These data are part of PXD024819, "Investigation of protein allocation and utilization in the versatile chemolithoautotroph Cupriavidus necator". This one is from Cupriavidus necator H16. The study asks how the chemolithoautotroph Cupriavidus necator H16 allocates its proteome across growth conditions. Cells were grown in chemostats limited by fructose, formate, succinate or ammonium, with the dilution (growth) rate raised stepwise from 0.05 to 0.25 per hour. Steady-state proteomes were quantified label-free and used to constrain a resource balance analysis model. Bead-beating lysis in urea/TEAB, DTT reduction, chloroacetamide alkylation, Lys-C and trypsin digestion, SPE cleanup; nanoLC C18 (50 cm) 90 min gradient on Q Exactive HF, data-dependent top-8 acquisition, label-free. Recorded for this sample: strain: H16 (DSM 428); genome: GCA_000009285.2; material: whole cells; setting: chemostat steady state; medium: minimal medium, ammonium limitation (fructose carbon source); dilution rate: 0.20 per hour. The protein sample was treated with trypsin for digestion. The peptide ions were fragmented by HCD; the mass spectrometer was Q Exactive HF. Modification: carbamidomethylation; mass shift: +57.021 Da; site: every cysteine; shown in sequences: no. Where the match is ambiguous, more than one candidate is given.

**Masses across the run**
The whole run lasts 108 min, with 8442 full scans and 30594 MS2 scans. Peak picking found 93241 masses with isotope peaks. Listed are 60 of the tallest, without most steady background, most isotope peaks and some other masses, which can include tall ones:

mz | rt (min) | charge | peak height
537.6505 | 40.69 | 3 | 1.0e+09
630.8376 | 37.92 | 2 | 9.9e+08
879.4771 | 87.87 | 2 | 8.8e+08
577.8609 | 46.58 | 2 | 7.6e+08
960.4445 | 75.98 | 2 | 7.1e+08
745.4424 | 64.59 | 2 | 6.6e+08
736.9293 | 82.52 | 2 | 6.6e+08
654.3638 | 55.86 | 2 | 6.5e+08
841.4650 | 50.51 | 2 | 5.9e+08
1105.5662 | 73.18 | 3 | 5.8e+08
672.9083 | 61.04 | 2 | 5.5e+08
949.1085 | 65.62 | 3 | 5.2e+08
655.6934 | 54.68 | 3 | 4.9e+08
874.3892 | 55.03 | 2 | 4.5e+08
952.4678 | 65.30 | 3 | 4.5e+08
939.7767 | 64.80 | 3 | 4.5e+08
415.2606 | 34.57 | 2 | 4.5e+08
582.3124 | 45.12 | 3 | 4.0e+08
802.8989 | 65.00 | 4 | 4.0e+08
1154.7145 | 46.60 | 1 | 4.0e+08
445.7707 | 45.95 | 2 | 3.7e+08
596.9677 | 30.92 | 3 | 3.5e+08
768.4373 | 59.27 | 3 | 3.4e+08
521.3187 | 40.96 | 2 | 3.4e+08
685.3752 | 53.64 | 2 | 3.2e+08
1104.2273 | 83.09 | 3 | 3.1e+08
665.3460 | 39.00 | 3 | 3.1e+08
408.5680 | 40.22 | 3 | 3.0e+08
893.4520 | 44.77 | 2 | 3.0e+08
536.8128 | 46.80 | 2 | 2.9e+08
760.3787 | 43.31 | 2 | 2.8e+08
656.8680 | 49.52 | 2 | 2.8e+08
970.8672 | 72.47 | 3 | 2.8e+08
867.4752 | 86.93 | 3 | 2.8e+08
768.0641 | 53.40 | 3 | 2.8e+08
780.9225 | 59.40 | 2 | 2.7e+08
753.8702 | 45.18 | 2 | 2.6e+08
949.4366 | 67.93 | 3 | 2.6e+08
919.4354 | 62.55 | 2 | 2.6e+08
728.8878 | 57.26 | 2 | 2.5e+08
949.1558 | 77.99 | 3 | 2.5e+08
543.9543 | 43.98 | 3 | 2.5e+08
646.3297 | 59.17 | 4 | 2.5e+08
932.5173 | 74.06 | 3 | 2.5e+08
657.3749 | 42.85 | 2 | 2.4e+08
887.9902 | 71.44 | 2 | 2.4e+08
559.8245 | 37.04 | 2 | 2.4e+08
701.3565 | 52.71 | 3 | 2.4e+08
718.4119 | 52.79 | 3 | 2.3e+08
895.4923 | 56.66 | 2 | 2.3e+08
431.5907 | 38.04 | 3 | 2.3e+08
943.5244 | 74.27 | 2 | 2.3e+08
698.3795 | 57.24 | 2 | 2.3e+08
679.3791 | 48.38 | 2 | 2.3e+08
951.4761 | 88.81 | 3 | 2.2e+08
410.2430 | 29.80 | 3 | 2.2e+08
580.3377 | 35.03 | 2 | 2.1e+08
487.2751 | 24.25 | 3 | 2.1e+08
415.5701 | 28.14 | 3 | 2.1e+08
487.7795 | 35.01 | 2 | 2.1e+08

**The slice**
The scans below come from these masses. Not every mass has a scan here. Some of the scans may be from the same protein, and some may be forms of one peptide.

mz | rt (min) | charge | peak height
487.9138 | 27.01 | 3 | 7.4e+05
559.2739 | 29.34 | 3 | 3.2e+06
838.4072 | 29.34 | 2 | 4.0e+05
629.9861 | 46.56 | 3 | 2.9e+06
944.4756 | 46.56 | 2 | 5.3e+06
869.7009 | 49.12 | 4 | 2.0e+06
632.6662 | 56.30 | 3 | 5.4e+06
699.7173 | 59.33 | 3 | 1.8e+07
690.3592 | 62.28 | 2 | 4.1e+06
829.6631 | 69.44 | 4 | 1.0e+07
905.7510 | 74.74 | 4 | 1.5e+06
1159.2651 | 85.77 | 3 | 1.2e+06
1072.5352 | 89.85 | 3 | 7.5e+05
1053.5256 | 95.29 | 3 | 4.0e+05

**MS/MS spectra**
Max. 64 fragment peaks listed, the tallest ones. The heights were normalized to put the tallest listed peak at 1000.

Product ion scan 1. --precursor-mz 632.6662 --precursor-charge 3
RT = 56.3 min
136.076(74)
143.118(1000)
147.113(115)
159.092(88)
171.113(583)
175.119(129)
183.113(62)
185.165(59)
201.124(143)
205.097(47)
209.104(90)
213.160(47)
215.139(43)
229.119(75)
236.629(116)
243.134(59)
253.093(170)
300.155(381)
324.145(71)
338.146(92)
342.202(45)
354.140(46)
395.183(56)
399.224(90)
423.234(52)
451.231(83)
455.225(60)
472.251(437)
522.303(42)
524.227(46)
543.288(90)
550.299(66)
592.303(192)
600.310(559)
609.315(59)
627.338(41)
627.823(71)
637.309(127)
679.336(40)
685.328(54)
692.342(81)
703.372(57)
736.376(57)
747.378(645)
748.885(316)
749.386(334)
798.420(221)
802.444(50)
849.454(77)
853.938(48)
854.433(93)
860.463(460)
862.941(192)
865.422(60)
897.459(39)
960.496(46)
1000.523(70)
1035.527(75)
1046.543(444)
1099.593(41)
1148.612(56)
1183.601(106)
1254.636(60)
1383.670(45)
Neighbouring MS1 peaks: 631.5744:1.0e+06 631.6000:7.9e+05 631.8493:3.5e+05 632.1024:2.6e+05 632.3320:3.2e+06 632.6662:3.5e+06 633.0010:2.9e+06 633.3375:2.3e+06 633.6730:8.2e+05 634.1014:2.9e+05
Fragment assignments: 143.118 [a2], 747.378 [y7], 171.113 [b2], 600.310 [y6], 860.463 [y8], 1046.543 [y9], 472.251 [y4], 300.155 [b3], 749.386 [y13 2+ 13C], 748.885 [y13 2+], 798.420 [y14 2+], 862.941 [y15 2+], 592.303 [y10 2+], 201.124 [internal-EV-CO], 175.119 [y1], 236.629 [y4 2+], 1183.601 [y10], 854.433 [y15-NH3 2+], 338.146 [internal-EAH], 543.288 [y5], 399.224 [b4], 209.104 [internal-AH], 159.092 [immonium W], 451.231 [internal-IEAH], 692.342 [y12 2+], 849.454 [b8], 229.119 [internal-EV], 1035.527 [b9], 324.145 [internal-HW], 627.823 [y11 2+], 455.225 [y4-NH3], 1254.636 [y11], 185.165 [internal-VI-CO], 243.134 [internal-LE], 703.372 [b13-H2O 2+], 395.183 [internal-AHW], 1148.612 [b10], 853.938 [y15-H2O 2+], 213.160 [internal-VI], 205.097 [internal-FG], 524.227 [internal-EAHW], 342.202 [internal-LEV], 1383.670 [y12], 215.139 [internal-LE-CO]
Top hit: GLEVIEAHWLFGAPAER as its M+1 isotope
Probability: 99%
Alternatives: none
From: 1-deoxy-D-xylulose 5-phosphate reductoisomerase (dxr, Q0KA22)

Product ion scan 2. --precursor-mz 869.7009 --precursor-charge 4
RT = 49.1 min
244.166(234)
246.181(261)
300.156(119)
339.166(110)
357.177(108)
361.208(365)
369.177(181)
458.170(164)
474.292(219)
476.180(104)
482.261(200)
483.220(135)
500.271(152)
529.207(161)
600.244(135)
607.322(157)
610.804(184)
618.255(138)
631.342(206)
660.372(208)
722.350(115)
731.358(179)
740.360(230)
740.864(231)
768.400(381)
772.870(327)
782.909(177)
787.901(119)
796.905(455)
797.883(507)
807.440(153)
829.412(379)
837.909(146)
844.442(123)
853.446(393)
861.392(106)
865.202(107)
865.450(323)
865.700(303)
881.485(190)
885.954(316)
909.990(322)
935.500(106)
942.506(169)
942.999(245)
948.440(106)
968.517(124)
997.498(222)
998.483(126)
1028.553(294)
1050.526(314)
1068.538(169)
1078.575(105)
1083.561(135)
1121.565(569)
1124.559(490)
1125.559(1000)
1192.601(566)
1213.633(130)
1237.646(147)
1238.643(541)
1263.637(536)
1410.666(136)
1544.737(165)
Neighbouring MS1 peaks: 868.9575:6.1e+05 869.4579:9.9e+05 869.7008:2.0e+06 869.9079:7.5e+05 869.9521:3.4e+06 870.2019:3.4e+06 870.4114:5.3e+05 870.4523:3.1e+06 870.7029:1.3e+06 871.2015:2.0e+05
Fragment assignments: 796.905 [b15 2+], 853.446 [b16 2+], 768.400 [y7], 829.412 [y15 2+], 772.870 [y14 2+], 865.450 [prec-NH3 4+], 909.990 [b17 2+], 885.954 [y16 2+], 865.700 [prec-NH3 4+ 13C], 1028.553 [y9], 244.166 [y2], 740.864 [b14 2+ 13C], 740.360 [b14 2+], 631.342 [y6], 881.485 [y8], 610.804 [b11 2+], 731.358 [b14-H2O 2+], 942.506 [y17 2+], 1544.737 [y14], 607.322 [y11 2+], 1213.633 [y11], 968.517 [b9], 844.442 [b16-H2O 2+], 787.901 [b15-H2O 2+], 722.350 [y13 2+], 339.166 [b3-H2O], 357.177 [b3], 865.202 [prec-H2O 4+]
Top hit: EVQAVGRLDHDTTGLLLLTDDGQFIHAQTSPK
Probability: 90%
Alternatives: none
From: Pseudouridine synthase (rsuA2, Q0K7M8)
Probably mixed in: GELSLIGATTLNEYQK (2+), giving 300.156 [b3], 500.271 [b5], 1124.559 [y10], 1237.646 [y11]

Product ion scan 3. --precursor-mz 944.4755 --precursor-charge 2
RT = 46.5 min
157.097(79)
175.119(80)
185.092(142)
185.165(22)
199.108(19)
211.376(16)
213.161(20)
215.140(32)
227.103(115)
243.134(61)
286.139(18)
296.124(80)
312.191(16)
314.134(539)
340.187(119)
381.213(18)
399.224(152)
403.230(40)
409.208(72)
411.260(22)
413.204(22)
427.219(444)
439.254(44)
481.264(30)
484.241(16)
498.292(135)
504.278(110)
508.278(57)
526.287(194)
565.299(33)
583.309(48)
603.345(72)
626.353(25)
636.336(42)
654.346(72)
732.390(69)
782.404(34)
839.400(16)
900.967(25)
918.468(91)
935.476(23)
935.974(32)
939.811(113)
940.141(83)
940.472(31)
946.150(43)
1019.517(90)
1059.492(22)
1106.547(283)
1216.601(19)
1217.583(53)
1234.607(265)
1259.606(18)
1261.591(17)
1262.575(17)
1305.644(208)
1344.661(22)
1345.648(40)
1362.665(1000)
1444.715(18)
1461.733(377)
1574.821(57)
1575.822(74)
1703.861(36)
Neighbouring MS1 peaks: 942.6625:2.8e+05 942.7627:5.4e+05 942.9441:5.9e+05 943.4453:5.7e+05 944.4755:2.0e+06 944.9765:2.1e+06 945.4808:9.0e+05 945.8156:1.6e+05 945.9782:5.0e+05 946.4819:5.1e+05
Fragment assignments: 1362.665 [y12], 314.134 [b3], 427.219 [b4], 1461.733 [y13], 1106.547 [y9], 1234.607 [y10], 1305.644 [y11], 526.287 [b5], 399.224 [a4], 185.092 [b2], 498.292 [a5], 340.187 [internal-PEL], 227.103 [internal-PE], 504.278 [y4], 918.468 [y7], 1019.517 [y8], 296.124 [b3-H2O], 175.119 [y1], 157.097 [a2], 1575.822 [y14 13C], 409.208 [b4-H2O], 654.346 [b7], 603.345 [y5], 732.390 [y6], 243.134 [internal-EL], 1574.821 [y14], 508.278 [b5-H2O], 1217.583 [y10-NH3], 583.309 [b6], 439.254 [internal-PELV], 636.336 [b7-H2O], 403.230 [y3], 1345.648 [y12-NH3], 1703.861 [y15], 782.404 [b8], 565.299 [b6-H2O], 215.140 [internal-EL-CO], 935.974 [prec-H2O 2+ 13C], 626.353 [a7], 900.967 [y16 2+], 935.476 [prec-H2O 2+], 1344.661 [y12-H2O], 185.165 [internal-LV-CO], 213.161 [internal-LV], 1216.601 [y10-H2O], 199.108 [internal-PE-CO], 286.139 [a3], 1444.715 [y13-NH3]
Top hit: SPELVGAQSTWEVTVER
Probability: 99%
Alternatives: none
From: Acyl dehydratase (H16_A1070, Q0KCR0)

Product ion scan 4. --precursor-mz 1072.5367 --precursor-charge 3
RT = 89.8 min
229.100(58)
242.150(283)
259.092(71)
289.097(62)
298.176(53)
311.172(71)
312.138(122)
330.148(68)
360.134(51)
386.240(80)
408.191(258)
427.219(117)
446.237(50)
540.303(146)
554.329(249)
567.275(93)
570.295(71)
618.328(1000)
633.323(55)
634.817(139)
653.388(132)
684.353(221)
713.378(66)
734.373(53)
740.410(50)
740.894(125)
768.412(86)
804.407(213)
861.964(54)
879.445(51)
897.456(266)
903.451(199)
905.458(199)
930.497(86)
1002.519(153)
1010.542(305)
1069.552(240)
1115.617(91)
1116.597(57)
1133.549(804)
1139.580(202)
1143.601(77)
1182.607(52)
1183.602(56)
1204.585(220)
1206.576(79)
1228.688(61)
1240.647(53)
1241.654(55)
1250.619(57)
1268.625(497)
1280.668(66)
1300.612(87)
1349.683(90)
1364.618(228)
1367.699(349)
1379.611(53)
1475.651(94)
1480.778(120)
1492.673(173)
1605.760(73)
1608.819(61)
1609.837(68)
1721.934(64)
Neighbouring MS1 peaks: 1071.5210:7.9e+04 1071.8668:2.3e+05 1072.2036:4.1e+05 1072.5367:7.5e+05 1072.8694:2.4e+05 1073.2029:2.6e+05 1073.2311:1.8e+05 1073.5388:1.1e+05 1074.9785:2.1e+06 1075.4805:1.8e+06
Fragment assignments: 618.328 [y6], 1133.549 [y10], 1268.625 [b11], 1367.699 [b12], 1010.542 [b9], 242.150 [internal-LQ], 897.456 [b8], 408.191 [y4], 554.329 [y6-CH4SO], 1069.552 [y10-CH4SO], 1364.618 [y12], 1204.585 [y11], 804.407 [y7], 1139.580 [b10], 905.458 [y8], 1492.673 [y13], 540.303 [b5], 653.388 [b6], 312.138 [internal-PMT-H2O], 1480.778 [b13], 427.219 [b4], 1475.651 [y13-NH3], 567.275 [y10 2+], 1349.683 [b12-H2O], 1300.612 [y12-CH4SO], 768.412 [b7], 1605.760 [y14], 259.092 [internal-EE], 330.148 [internal-PMT], 1721.934 [b15], 289.097 [internal-QC], 229.100 [internal-PM], 1250.619 [b11-H2O], 298.176 [b3], 879.445 [b8-H2O], 360.134 [internal-QCA], 740.410 [y7-CH4SO]
Top hit: SPIELLDEIEEVLQIQCAPMTWPIGM(+15.99)GK as its M+2 isotope
Probability: 85%
Alternatives: PSIELLDEIEEVLQIQCAPMTWPIGM(+15.99)GK as its M+2 isotope 10%
Two adjacent residues could be the other way round.
From: Peptide chain release factor 3 (prfC, Q0JY21)

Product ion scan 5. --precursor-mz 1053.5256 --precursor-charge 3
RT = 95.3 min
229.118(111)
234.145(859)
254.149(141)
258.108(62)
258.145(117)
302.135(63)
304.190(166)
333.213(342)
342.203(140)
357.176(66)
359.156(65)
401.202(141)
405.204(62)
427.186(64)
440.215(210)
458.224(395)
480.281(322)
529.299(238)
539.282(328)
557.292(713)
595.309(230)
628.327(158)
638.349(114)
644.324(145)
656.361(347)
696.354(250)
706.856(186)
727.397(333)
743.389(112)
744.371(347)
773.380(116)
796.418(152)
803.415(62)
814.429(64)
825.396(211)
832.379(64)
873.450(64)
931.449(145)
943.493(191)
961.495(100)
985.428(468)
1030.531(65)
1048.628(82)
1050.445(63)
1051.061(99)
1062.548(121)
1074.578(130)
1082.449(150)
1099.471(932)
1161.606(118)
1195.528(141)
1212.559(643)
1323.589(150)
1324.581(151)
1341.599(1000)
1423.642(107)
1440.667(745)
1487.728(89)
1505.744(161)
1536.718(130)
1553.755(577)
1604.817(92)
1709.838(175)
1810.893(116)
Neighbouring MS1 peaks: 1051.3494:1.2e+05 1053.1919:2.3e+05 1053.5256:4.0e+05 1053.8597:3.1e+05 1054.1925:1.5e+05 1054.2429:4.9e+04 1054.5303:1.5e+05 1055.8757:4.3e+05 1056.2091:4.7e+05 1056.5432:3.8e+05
Fragment assignments: no assignments
Top hit: no reliable match

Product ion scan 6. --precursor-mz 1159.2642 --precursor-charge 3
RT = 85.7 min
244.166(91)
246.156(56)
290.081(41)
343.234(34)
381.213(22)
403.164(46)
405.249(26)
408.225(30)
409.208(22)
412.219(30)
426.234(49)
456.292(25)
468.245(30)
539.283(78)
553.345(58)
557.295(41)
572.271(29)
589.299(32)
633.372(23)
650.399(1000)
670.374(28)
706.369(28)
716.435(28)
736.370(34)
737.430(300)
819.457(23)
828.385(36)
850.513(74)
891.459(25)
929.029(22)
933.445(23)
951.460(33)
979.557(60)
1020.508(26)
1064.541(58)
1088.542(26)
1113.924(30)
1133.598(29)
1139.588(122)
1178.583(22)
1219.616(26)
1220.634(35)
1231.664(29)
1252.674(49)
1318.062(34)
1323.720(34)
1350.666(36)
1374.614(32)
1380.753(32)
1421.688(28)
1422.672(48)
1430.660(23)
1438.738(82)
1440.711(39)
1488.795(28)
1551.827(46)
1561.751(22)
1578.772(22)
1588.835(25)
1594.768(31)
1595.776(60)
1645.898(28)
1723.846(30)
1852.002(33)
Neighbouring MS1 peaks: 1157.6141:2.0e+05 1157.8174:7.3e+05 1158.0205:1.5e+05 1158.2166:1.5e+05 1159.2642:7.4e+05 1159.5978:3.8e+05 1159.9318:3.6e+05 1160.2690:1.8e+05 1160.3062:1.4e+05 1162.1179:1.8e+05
Fragment assignments: 650.399 [y6], 737.430 [y7], 1139.588 [y10], 1438.738 [y13], 850.513 [y8], 1595.776 [b15], 979.557 [y9], 553.345 [y5], 1064.541 [b10], 246.156 [y2], 1252.674 [y11], 426.234 [b4], 1422.672 [b13-NH3], 1551.827 [y14], 403.164 [internal-LCE], 290.081 [internal-CE], 736.370 [b6], 1323.720 [y12], 951.460 [b9], 589.299 [b5], 408.225 [b4-H2O], 1723.846 [b16], 572.271 [b5-NH3], 1421.688 [b13-H2O], 405.249 [internal-PPPL], 456.292 [y4], 933.445 [b9-H2O], 633.372 [y6-NH3], 409.208 [b4-NH3], 1578.772 [b15-NH3], 1178.583 [b11]
Top hit: QTPVYFGSAINNFGVQSLLDALCELSPPPLAR as its M+1 isotope
Probability: 99%
Alternatives: none
From: Peptide chain release factor 3 (prfC, Q0JY21)

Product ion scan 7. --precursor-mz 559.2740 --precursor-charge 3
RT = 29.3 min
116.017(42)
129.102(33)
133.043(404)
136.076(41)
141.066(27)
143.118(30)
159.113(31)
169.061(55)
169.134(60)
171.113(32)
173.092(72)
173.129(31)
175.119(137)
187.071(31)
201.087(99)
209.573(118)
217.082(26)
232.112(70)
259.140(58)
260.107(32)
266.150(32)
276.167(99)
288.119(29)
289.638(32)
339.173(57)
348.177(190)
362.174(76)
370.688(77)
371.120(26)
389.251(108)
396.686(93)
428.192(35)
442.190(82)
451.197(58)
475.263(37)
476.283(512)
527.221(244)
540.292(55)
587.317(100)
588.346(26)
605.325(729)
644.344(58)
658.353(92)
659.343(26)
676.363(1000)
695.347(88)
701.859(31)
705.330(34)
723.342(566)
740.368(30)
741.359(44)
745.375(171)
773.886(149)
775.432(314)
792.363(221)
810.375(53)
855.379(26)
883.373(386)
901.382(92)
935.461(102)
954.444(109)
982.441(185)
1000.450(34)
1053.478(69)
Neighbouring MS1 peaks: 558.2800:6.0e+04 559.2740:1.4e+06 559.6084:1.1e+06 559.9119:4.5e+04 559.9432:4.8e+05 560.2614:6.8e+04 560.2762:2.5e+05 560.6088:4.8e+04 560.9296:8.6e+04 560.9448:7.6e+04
Fragment assignments: 676.363 [y6], 605.325 [y5], 723.342 [b7-H2O], 476.283 [y4], 133.043 [immonium C(cam)], 883.373 [b8-H2O], 775.432 [y7], 527.221 [b5-H2O], 982.441 [b9-H2O], 745.375 [y13 2+], 773.886 [y14 2+], 175.119 [y1], 389.251 [y3], 935.461 [y8], 587.317 [y5-H2O], 276.167 [y2], 201.087 [internal-AE], 901.382 [b8], 658.353 [y6-H2O], 442.190 [b8-H2O 2+], 362.174 [b7-H2O 2+], 173.092 [internal-AE-CO], 232.112 [internal-VC-CO], 1053.478 [b10-H2O], 451.197 [b8 2+], 644.344 [y11 2+], 259.140 [y2-NH3], 169.061 [b2-H2O], 741.359 [b7], 1000.450 [b9], 171.113 [internal-VA], 260.107 [internal-VC], 701.859 [y12 2+], 187.071 [b2], 143.118 [internal-VA-CO], 288.119 [internal-AES], 659.343 [y6-NH3], 371.120 [b4-H2O], 217.082 [internal-ES]
Top hit: EGSDRPVCVAESITR
Probability: 99%
Alternatives: none
From: Acyl dehydratase (H16_A1070, Q0KCR0)

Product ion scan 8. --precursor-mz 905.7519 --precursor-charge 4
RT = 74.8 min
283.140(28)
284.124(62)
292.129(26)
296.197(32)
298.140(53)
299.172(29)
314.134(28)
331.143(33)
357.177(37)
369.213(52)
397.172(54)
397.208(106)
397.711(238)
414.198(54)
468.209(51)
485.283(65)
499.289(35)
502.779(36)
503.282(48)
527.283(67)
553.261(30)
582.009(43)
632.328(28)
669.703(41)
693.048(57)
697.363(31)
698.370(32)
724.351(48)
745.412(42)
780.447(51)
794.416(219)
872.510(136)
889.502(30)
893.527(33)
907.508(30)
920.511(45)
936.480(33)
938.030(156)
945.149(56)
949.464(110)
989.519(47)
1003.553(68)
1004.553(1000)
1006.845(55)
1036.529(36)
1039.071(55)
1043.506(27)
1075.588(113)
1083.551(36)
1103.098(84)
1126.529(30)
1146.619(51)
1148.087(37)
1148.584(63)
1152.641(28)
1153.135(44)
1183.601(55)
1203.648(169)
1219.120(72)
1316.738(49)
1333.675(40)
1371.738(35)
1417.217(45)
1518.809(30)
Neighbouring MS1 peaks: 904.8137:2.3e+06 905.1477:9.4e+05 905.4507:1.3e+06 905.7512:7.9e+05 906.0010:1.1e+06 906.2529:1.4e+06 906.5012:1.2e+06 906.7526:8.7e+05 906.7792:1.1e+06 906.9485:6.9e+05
Fragment assignments: 1004.553 [y10], 397.711 [y8 2+], 794.416 [y8], 1203.648 [y13], 938.030 [b19 2+], 872.510 [b18 2+], 1075.588 [y11], 1103.098 [b22 2+], 1003.553 [b20 2+], 527.283 [b5], 485.283 [y5], 284.124 [internal-PDA], 1039.071 [b21 2+], 397.172 [b4-NH3], 414.198 [b4], 1146.619 [y12], 1316.738 [y14], 1153.135 [b23 2+ 13C], 357.177 [b3], 502.779 [y10 2+], 499.289 [a5], 331.143 [internal-MAQ], 697.363 [y7], 907.508 [y9], 299.172 [internal-QGI], 1152.641 [b23 2+]
Top hit: LDQGIGPVLLRPGAITAAMMAQVLGAAPLPPDAAAPR
Probability: 90%
Alternatives: none
From: Threonylcarbamoyl-AMP synthase (E6A55_02890, A0AAE5ZCV2)

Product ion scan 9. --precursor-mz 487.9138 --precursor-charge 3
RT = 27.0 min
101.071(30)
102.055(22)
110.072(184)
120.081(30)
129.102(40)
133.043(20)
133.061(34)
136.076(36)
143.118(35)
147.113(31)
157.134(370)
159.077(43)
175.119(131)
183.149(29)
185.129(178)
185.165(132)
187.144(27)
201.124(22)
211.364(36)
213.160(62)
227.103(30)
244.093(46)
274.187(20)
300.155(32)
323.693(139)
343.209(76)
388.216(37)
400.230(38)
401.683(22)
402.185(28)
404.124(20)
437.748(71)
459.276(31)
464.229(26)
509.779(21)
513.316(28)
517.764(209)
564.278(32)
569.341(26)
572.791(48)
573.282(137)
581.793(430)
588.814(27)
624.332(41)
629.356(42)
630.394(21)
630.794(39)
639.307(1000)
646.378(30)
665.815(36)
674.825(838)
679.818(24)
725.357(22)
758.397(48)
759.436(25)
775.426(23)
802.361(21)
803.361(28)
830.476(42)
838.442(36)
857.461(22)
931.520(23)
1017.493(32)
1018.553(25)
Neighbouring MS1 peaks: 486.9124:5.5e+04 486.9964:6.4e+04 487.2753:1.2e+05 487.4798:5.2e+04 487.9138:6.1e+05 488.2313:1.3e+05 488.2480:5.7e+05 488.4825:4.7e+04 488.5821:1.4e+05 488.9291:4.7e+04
Fragment assignments: 639.307 [y10 2+], 674.825 [y11 2+], 581.793 [y9 2+], 157.134 [a2], 517.764 [y8 2+], 185.129 [b2], 323.693 [y5 2+], 573.282 [y9-NH3 2+], 175.119 [y1], 343.209 [y3], 437.748 [y7 2+], 572.791 [y9-H2O 2+], 758.397 [y6-NH3], 244.093 [internal-DQ], 629.356 [y5-NH3], 630.794 [y10-NH3 2+], 388.216 [y6 2+], 665.815 [y11-H2O 2+], 1017.493 [y8-NH3], 300.155 [b3], 101.071 [immonium Q], 120.081 [immonium F], 646.378 [y5], 775.426 [y6], 102.055 [immonium E], 857.461 [y7-NH3], 133.043 [immonium C(cam)], 404.124 [internal-DQC]
Top hit: LADQCVEFRPAR
Probability: 99%
Alternatives: none
From: 1-deoxy-D-xylulose 5-phosphate reductoisomerase (dxr, Q0KA22)

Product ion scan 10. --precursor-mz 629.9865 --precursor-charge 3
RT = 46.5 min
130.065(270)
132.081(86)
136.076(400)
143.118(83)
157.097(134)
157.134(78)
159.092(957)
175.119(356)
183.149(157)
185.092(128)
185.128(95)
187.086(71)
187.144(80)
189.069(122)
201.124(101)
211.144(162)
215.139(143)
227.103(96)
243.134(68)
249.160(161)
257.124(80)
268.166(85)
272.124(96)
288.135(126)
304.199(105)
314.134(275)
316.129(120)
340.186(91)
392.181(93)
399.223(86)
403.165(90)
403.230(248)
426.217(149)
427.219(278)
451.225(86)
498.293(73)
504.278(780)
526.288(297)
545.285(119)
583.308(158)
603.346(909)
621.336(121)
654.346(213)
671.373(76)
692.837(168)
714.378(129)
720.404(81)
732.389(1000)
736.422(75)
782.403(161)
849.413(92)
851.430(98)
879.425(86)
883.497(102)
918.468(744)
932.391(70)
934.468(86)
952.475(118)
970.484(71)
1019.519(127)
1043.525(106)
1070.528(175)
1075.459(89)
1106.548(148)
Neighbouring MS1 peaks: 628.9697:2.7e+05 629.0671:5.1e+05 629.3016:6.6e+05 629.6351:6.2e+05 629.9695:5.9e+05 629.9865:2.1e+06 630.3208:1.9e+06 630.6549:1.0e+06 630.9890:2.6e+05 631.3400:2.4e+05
Same neutral mass as scan 3, at another charge and at about the same time. The peaks in common include scan 3's y1, y3, y4, y5, y6, y7, y8 and y9.
Fragment assignments: 732.389 [y6], 159.092 [immonium W], 603.346 [y5], 504.278 [y4], 918.468 [y7], 175.119 [y1], 526.288 [b5], 427.219 [b4], 314.134 [b3], 403.230 [y3], 654.346 [b7], 782.403 [b8], 583.308 [b6], 1106.548 [y9], 215.139 [internal-EL-CO], 157.097 [a2], 714.378 [y6-H2O], 185.092 [b2], 1019.519 [y8], 288.135 [internal-TW], 316.129 [internal-WE], 952.475 [b10-H2O], 201.124 [internal-VT], 851.430 [b9-H2O], 227.103 [internal-PE], 340.186 [internal-PEL], 399.223 [a4], 451.225 [y7-NH3 2+], 257.124 [internal-GAQ], 498.293 [a5], 970.484 [b10], 243.134 [internal-EL]
Top hit: SPELVGAQSTWEVTVER
Probability: 99%
Alternatives: none
From: Acyl dehydratase (H16_A1070, Q0KCR0)

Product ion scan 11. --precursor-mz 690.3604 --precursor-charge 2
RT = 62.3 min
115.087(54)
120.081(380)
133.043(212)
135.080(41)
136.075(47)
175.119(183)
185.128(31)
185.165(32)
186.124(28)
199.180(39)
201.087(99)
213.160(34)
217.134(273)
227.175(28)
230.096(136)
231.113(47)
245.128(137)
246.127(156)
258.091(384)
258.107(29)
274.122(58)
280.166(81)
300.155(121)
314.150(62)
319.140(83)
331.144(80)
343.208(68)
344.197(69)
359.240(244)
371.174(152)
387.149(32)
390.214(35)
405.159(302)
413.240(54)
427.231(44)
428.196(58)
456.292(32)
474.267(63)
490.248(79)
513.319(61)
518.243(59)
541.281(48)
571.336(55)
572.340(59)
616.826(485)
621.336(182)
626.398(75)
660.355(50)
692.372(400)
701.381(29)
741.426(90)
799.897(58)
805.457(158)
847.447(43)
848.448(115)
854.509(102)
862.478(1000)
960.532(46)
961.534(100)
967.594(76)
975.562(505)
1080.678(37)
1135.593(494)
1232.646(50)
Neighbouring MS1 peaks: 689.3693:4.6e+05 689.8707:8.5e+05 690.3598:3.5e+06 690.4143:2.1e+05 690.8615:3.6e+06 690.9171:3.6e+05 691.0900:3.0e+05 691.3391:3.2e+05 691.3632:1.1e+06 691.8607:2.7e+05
Fragment assignments: 862.478 [y8], 975.562 [y9], 1135.593 [y10], 616.826 [y11 2+], 692.372 [y6], 258.091 [internal-PC], 120.081 [immonium F], 405.159 [b3], 217.134 [a2], 359.240 [y3], 133.043 [immonium C(cam)], 175.119 [y1], 621.336 [y5], 805.457 [y7], 246.127 [internal-CL-CO], 371.174 [internal-PCL], 245.128 [b2], 230.096 [internal-PC-CO], 300.155 [internal-DAL], 331.144 [internal-CLG], 490.248 [a4], 474.267 [y4], 518.243 [b4], 274.122 [internal-CL], 428.196 [internal-PCLG], 1232.646 [y11], 541.281 [internal-PCLGL], 387.149 [b3-H2O], 185.128 [internal-LA]
Top hit: FPCLGLAFDALR
Probability: 99%
Alternatives: none
From: 1-deoxy-D-xylulose 5-phosphate reductoisomerase (dxr, Q0KA22)
Probably mixed in: FGNVLFEPLWR (2+), giving 319.140 [b3], 571.336 [y4], 847.447 [y6], 960.532 [y7]

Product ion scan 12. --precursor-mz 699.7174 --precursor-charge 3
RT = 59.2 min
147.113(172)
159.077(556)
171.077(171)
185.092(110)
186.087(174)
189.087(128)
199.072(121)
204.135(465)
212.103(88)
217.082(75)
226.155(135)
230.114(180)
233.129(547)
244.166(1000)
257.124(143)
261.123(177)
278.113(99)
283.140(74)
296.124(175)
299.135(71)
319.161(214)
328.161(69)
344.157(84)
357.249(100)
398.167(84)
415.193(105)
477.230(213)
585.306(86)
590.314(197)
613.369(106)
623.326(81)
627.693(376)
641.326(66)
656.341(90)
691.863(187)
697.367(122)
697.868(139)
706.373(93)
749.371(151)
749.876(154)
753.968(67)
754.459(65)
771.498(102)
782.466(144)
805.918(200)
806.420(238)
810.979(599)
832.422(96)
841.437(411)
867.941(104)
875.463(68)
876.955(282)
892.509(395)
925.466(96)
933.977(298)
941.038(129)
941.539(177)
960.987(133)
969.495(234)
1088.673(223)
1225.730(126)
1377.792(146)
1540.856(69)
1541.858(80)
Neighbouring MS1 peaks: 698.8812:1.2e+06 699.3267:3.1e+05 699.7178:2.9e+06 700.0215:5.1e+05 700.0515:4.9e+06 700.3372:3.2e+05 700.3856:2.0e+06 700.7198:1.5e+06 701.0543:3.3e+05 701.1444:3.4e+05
Fragment assignments: 244.166 [y2], 810.979 [y16 2+], 892.509 [y17 2+], 627.693 [y18 3+], 1088.673 [y10], 941.539 [y18 2+ 13C], 296.124 [b3-H2O], 147.113 [y1], 782.466 [y15 2+], 226.155 [y2-H2O], 941.038 [y18 2+], 189.087 [a2], 1225.730 [y11], 199.072 [b2-H2O], 613.369 [y11 2+], 771.498 [y7], 357.249 [y3], 278.113 [internal-YGG], 212.103 [internal-GGP], 585.306 [internal-PYGGPI], 623.326 [internal-PIAHGF], 217.082 [b2]
Top hit: ESPYGGPIAHGFLTLSLLPK
Probability: 99%
Alternatives: none
From: Acyl dehydratase (H16_A1070, Q0KCR0)

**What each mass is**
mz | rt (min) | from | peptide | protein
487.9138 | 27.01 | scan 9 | LADQCVEFRPAR | dxr
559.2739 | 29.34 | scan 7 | EGSDRPVCVAESITR | Acyl dehydratase (Q0KCR0)
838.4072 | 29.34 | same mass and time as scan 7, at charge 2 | EGSDRPVCVAESITR | Acyl dehydratase (Q0KCR0)
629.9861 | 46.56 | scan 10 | SPELVGAQSTWEVTVER | Acyl dehydratase (Q0KCR0)
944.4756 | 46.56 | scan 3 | SPELVGAQSTWEVTVER | Acyl dehydratase (Q0KCR0)
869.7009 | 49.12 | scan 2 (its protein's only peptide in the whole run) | EVQAVGRLDHDTTGLLLLTDDGQFIHAQTSPK | rsuA2 (rests on one peptide)
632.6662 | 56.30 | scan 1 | GLEVIEAHWLFGAPAER as its M+1 isotope | dxr
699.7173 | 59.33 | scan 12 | ESPYGGPIAHGFLTLSLLPK | Acyl dehydratase (Q0KCR0)
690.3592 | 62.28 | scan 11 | FPCLGLAFDALR | dxr
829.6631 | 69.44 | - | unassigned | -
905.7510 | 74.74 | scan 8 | LDQGIGPVLLRPGAITAAMMAQVLGAAPLPPDAAAPR | Threonylcarbamoyl-AMP synthase (A0AAE5ZCV2)
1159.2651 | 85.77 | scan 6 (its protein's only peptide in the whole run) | QTPVYFGSAINNFGVQSLLDALCELSPPPLAR as its M+1 isotope | prfC (rests on one peptide)
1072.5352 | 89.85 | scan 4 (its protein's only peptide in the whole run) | SPIELLDEIEEVLQIQCAPMTWPIGM(+15.99)GK as its M+2 isotope | prfC (rests on one peptide)
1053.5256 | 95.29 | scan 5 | unassigned | -

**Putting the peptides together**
- Scans 1, 9 and 11: 3 peptides of 1-deoxy-D-xylulose 5-phosphate reductoisomerase (dxr, Q0KA22). These scans cover residues 42-53, 222-238 and 308-319 of its 393 residues.
- Scans 3, 7, 10 and 12: 3 peptides of Acyl dehydratase (H16_A1070, Q0KCR0). These scans cover residues 54-73 and 124-155 of its 158 residues.
- Scans 4 and 6: 2 peptides of Peptide chain release factor 3 (prfC, Q0JY21). These scans cover residues 157-184 and 255-286 of its 533 residues.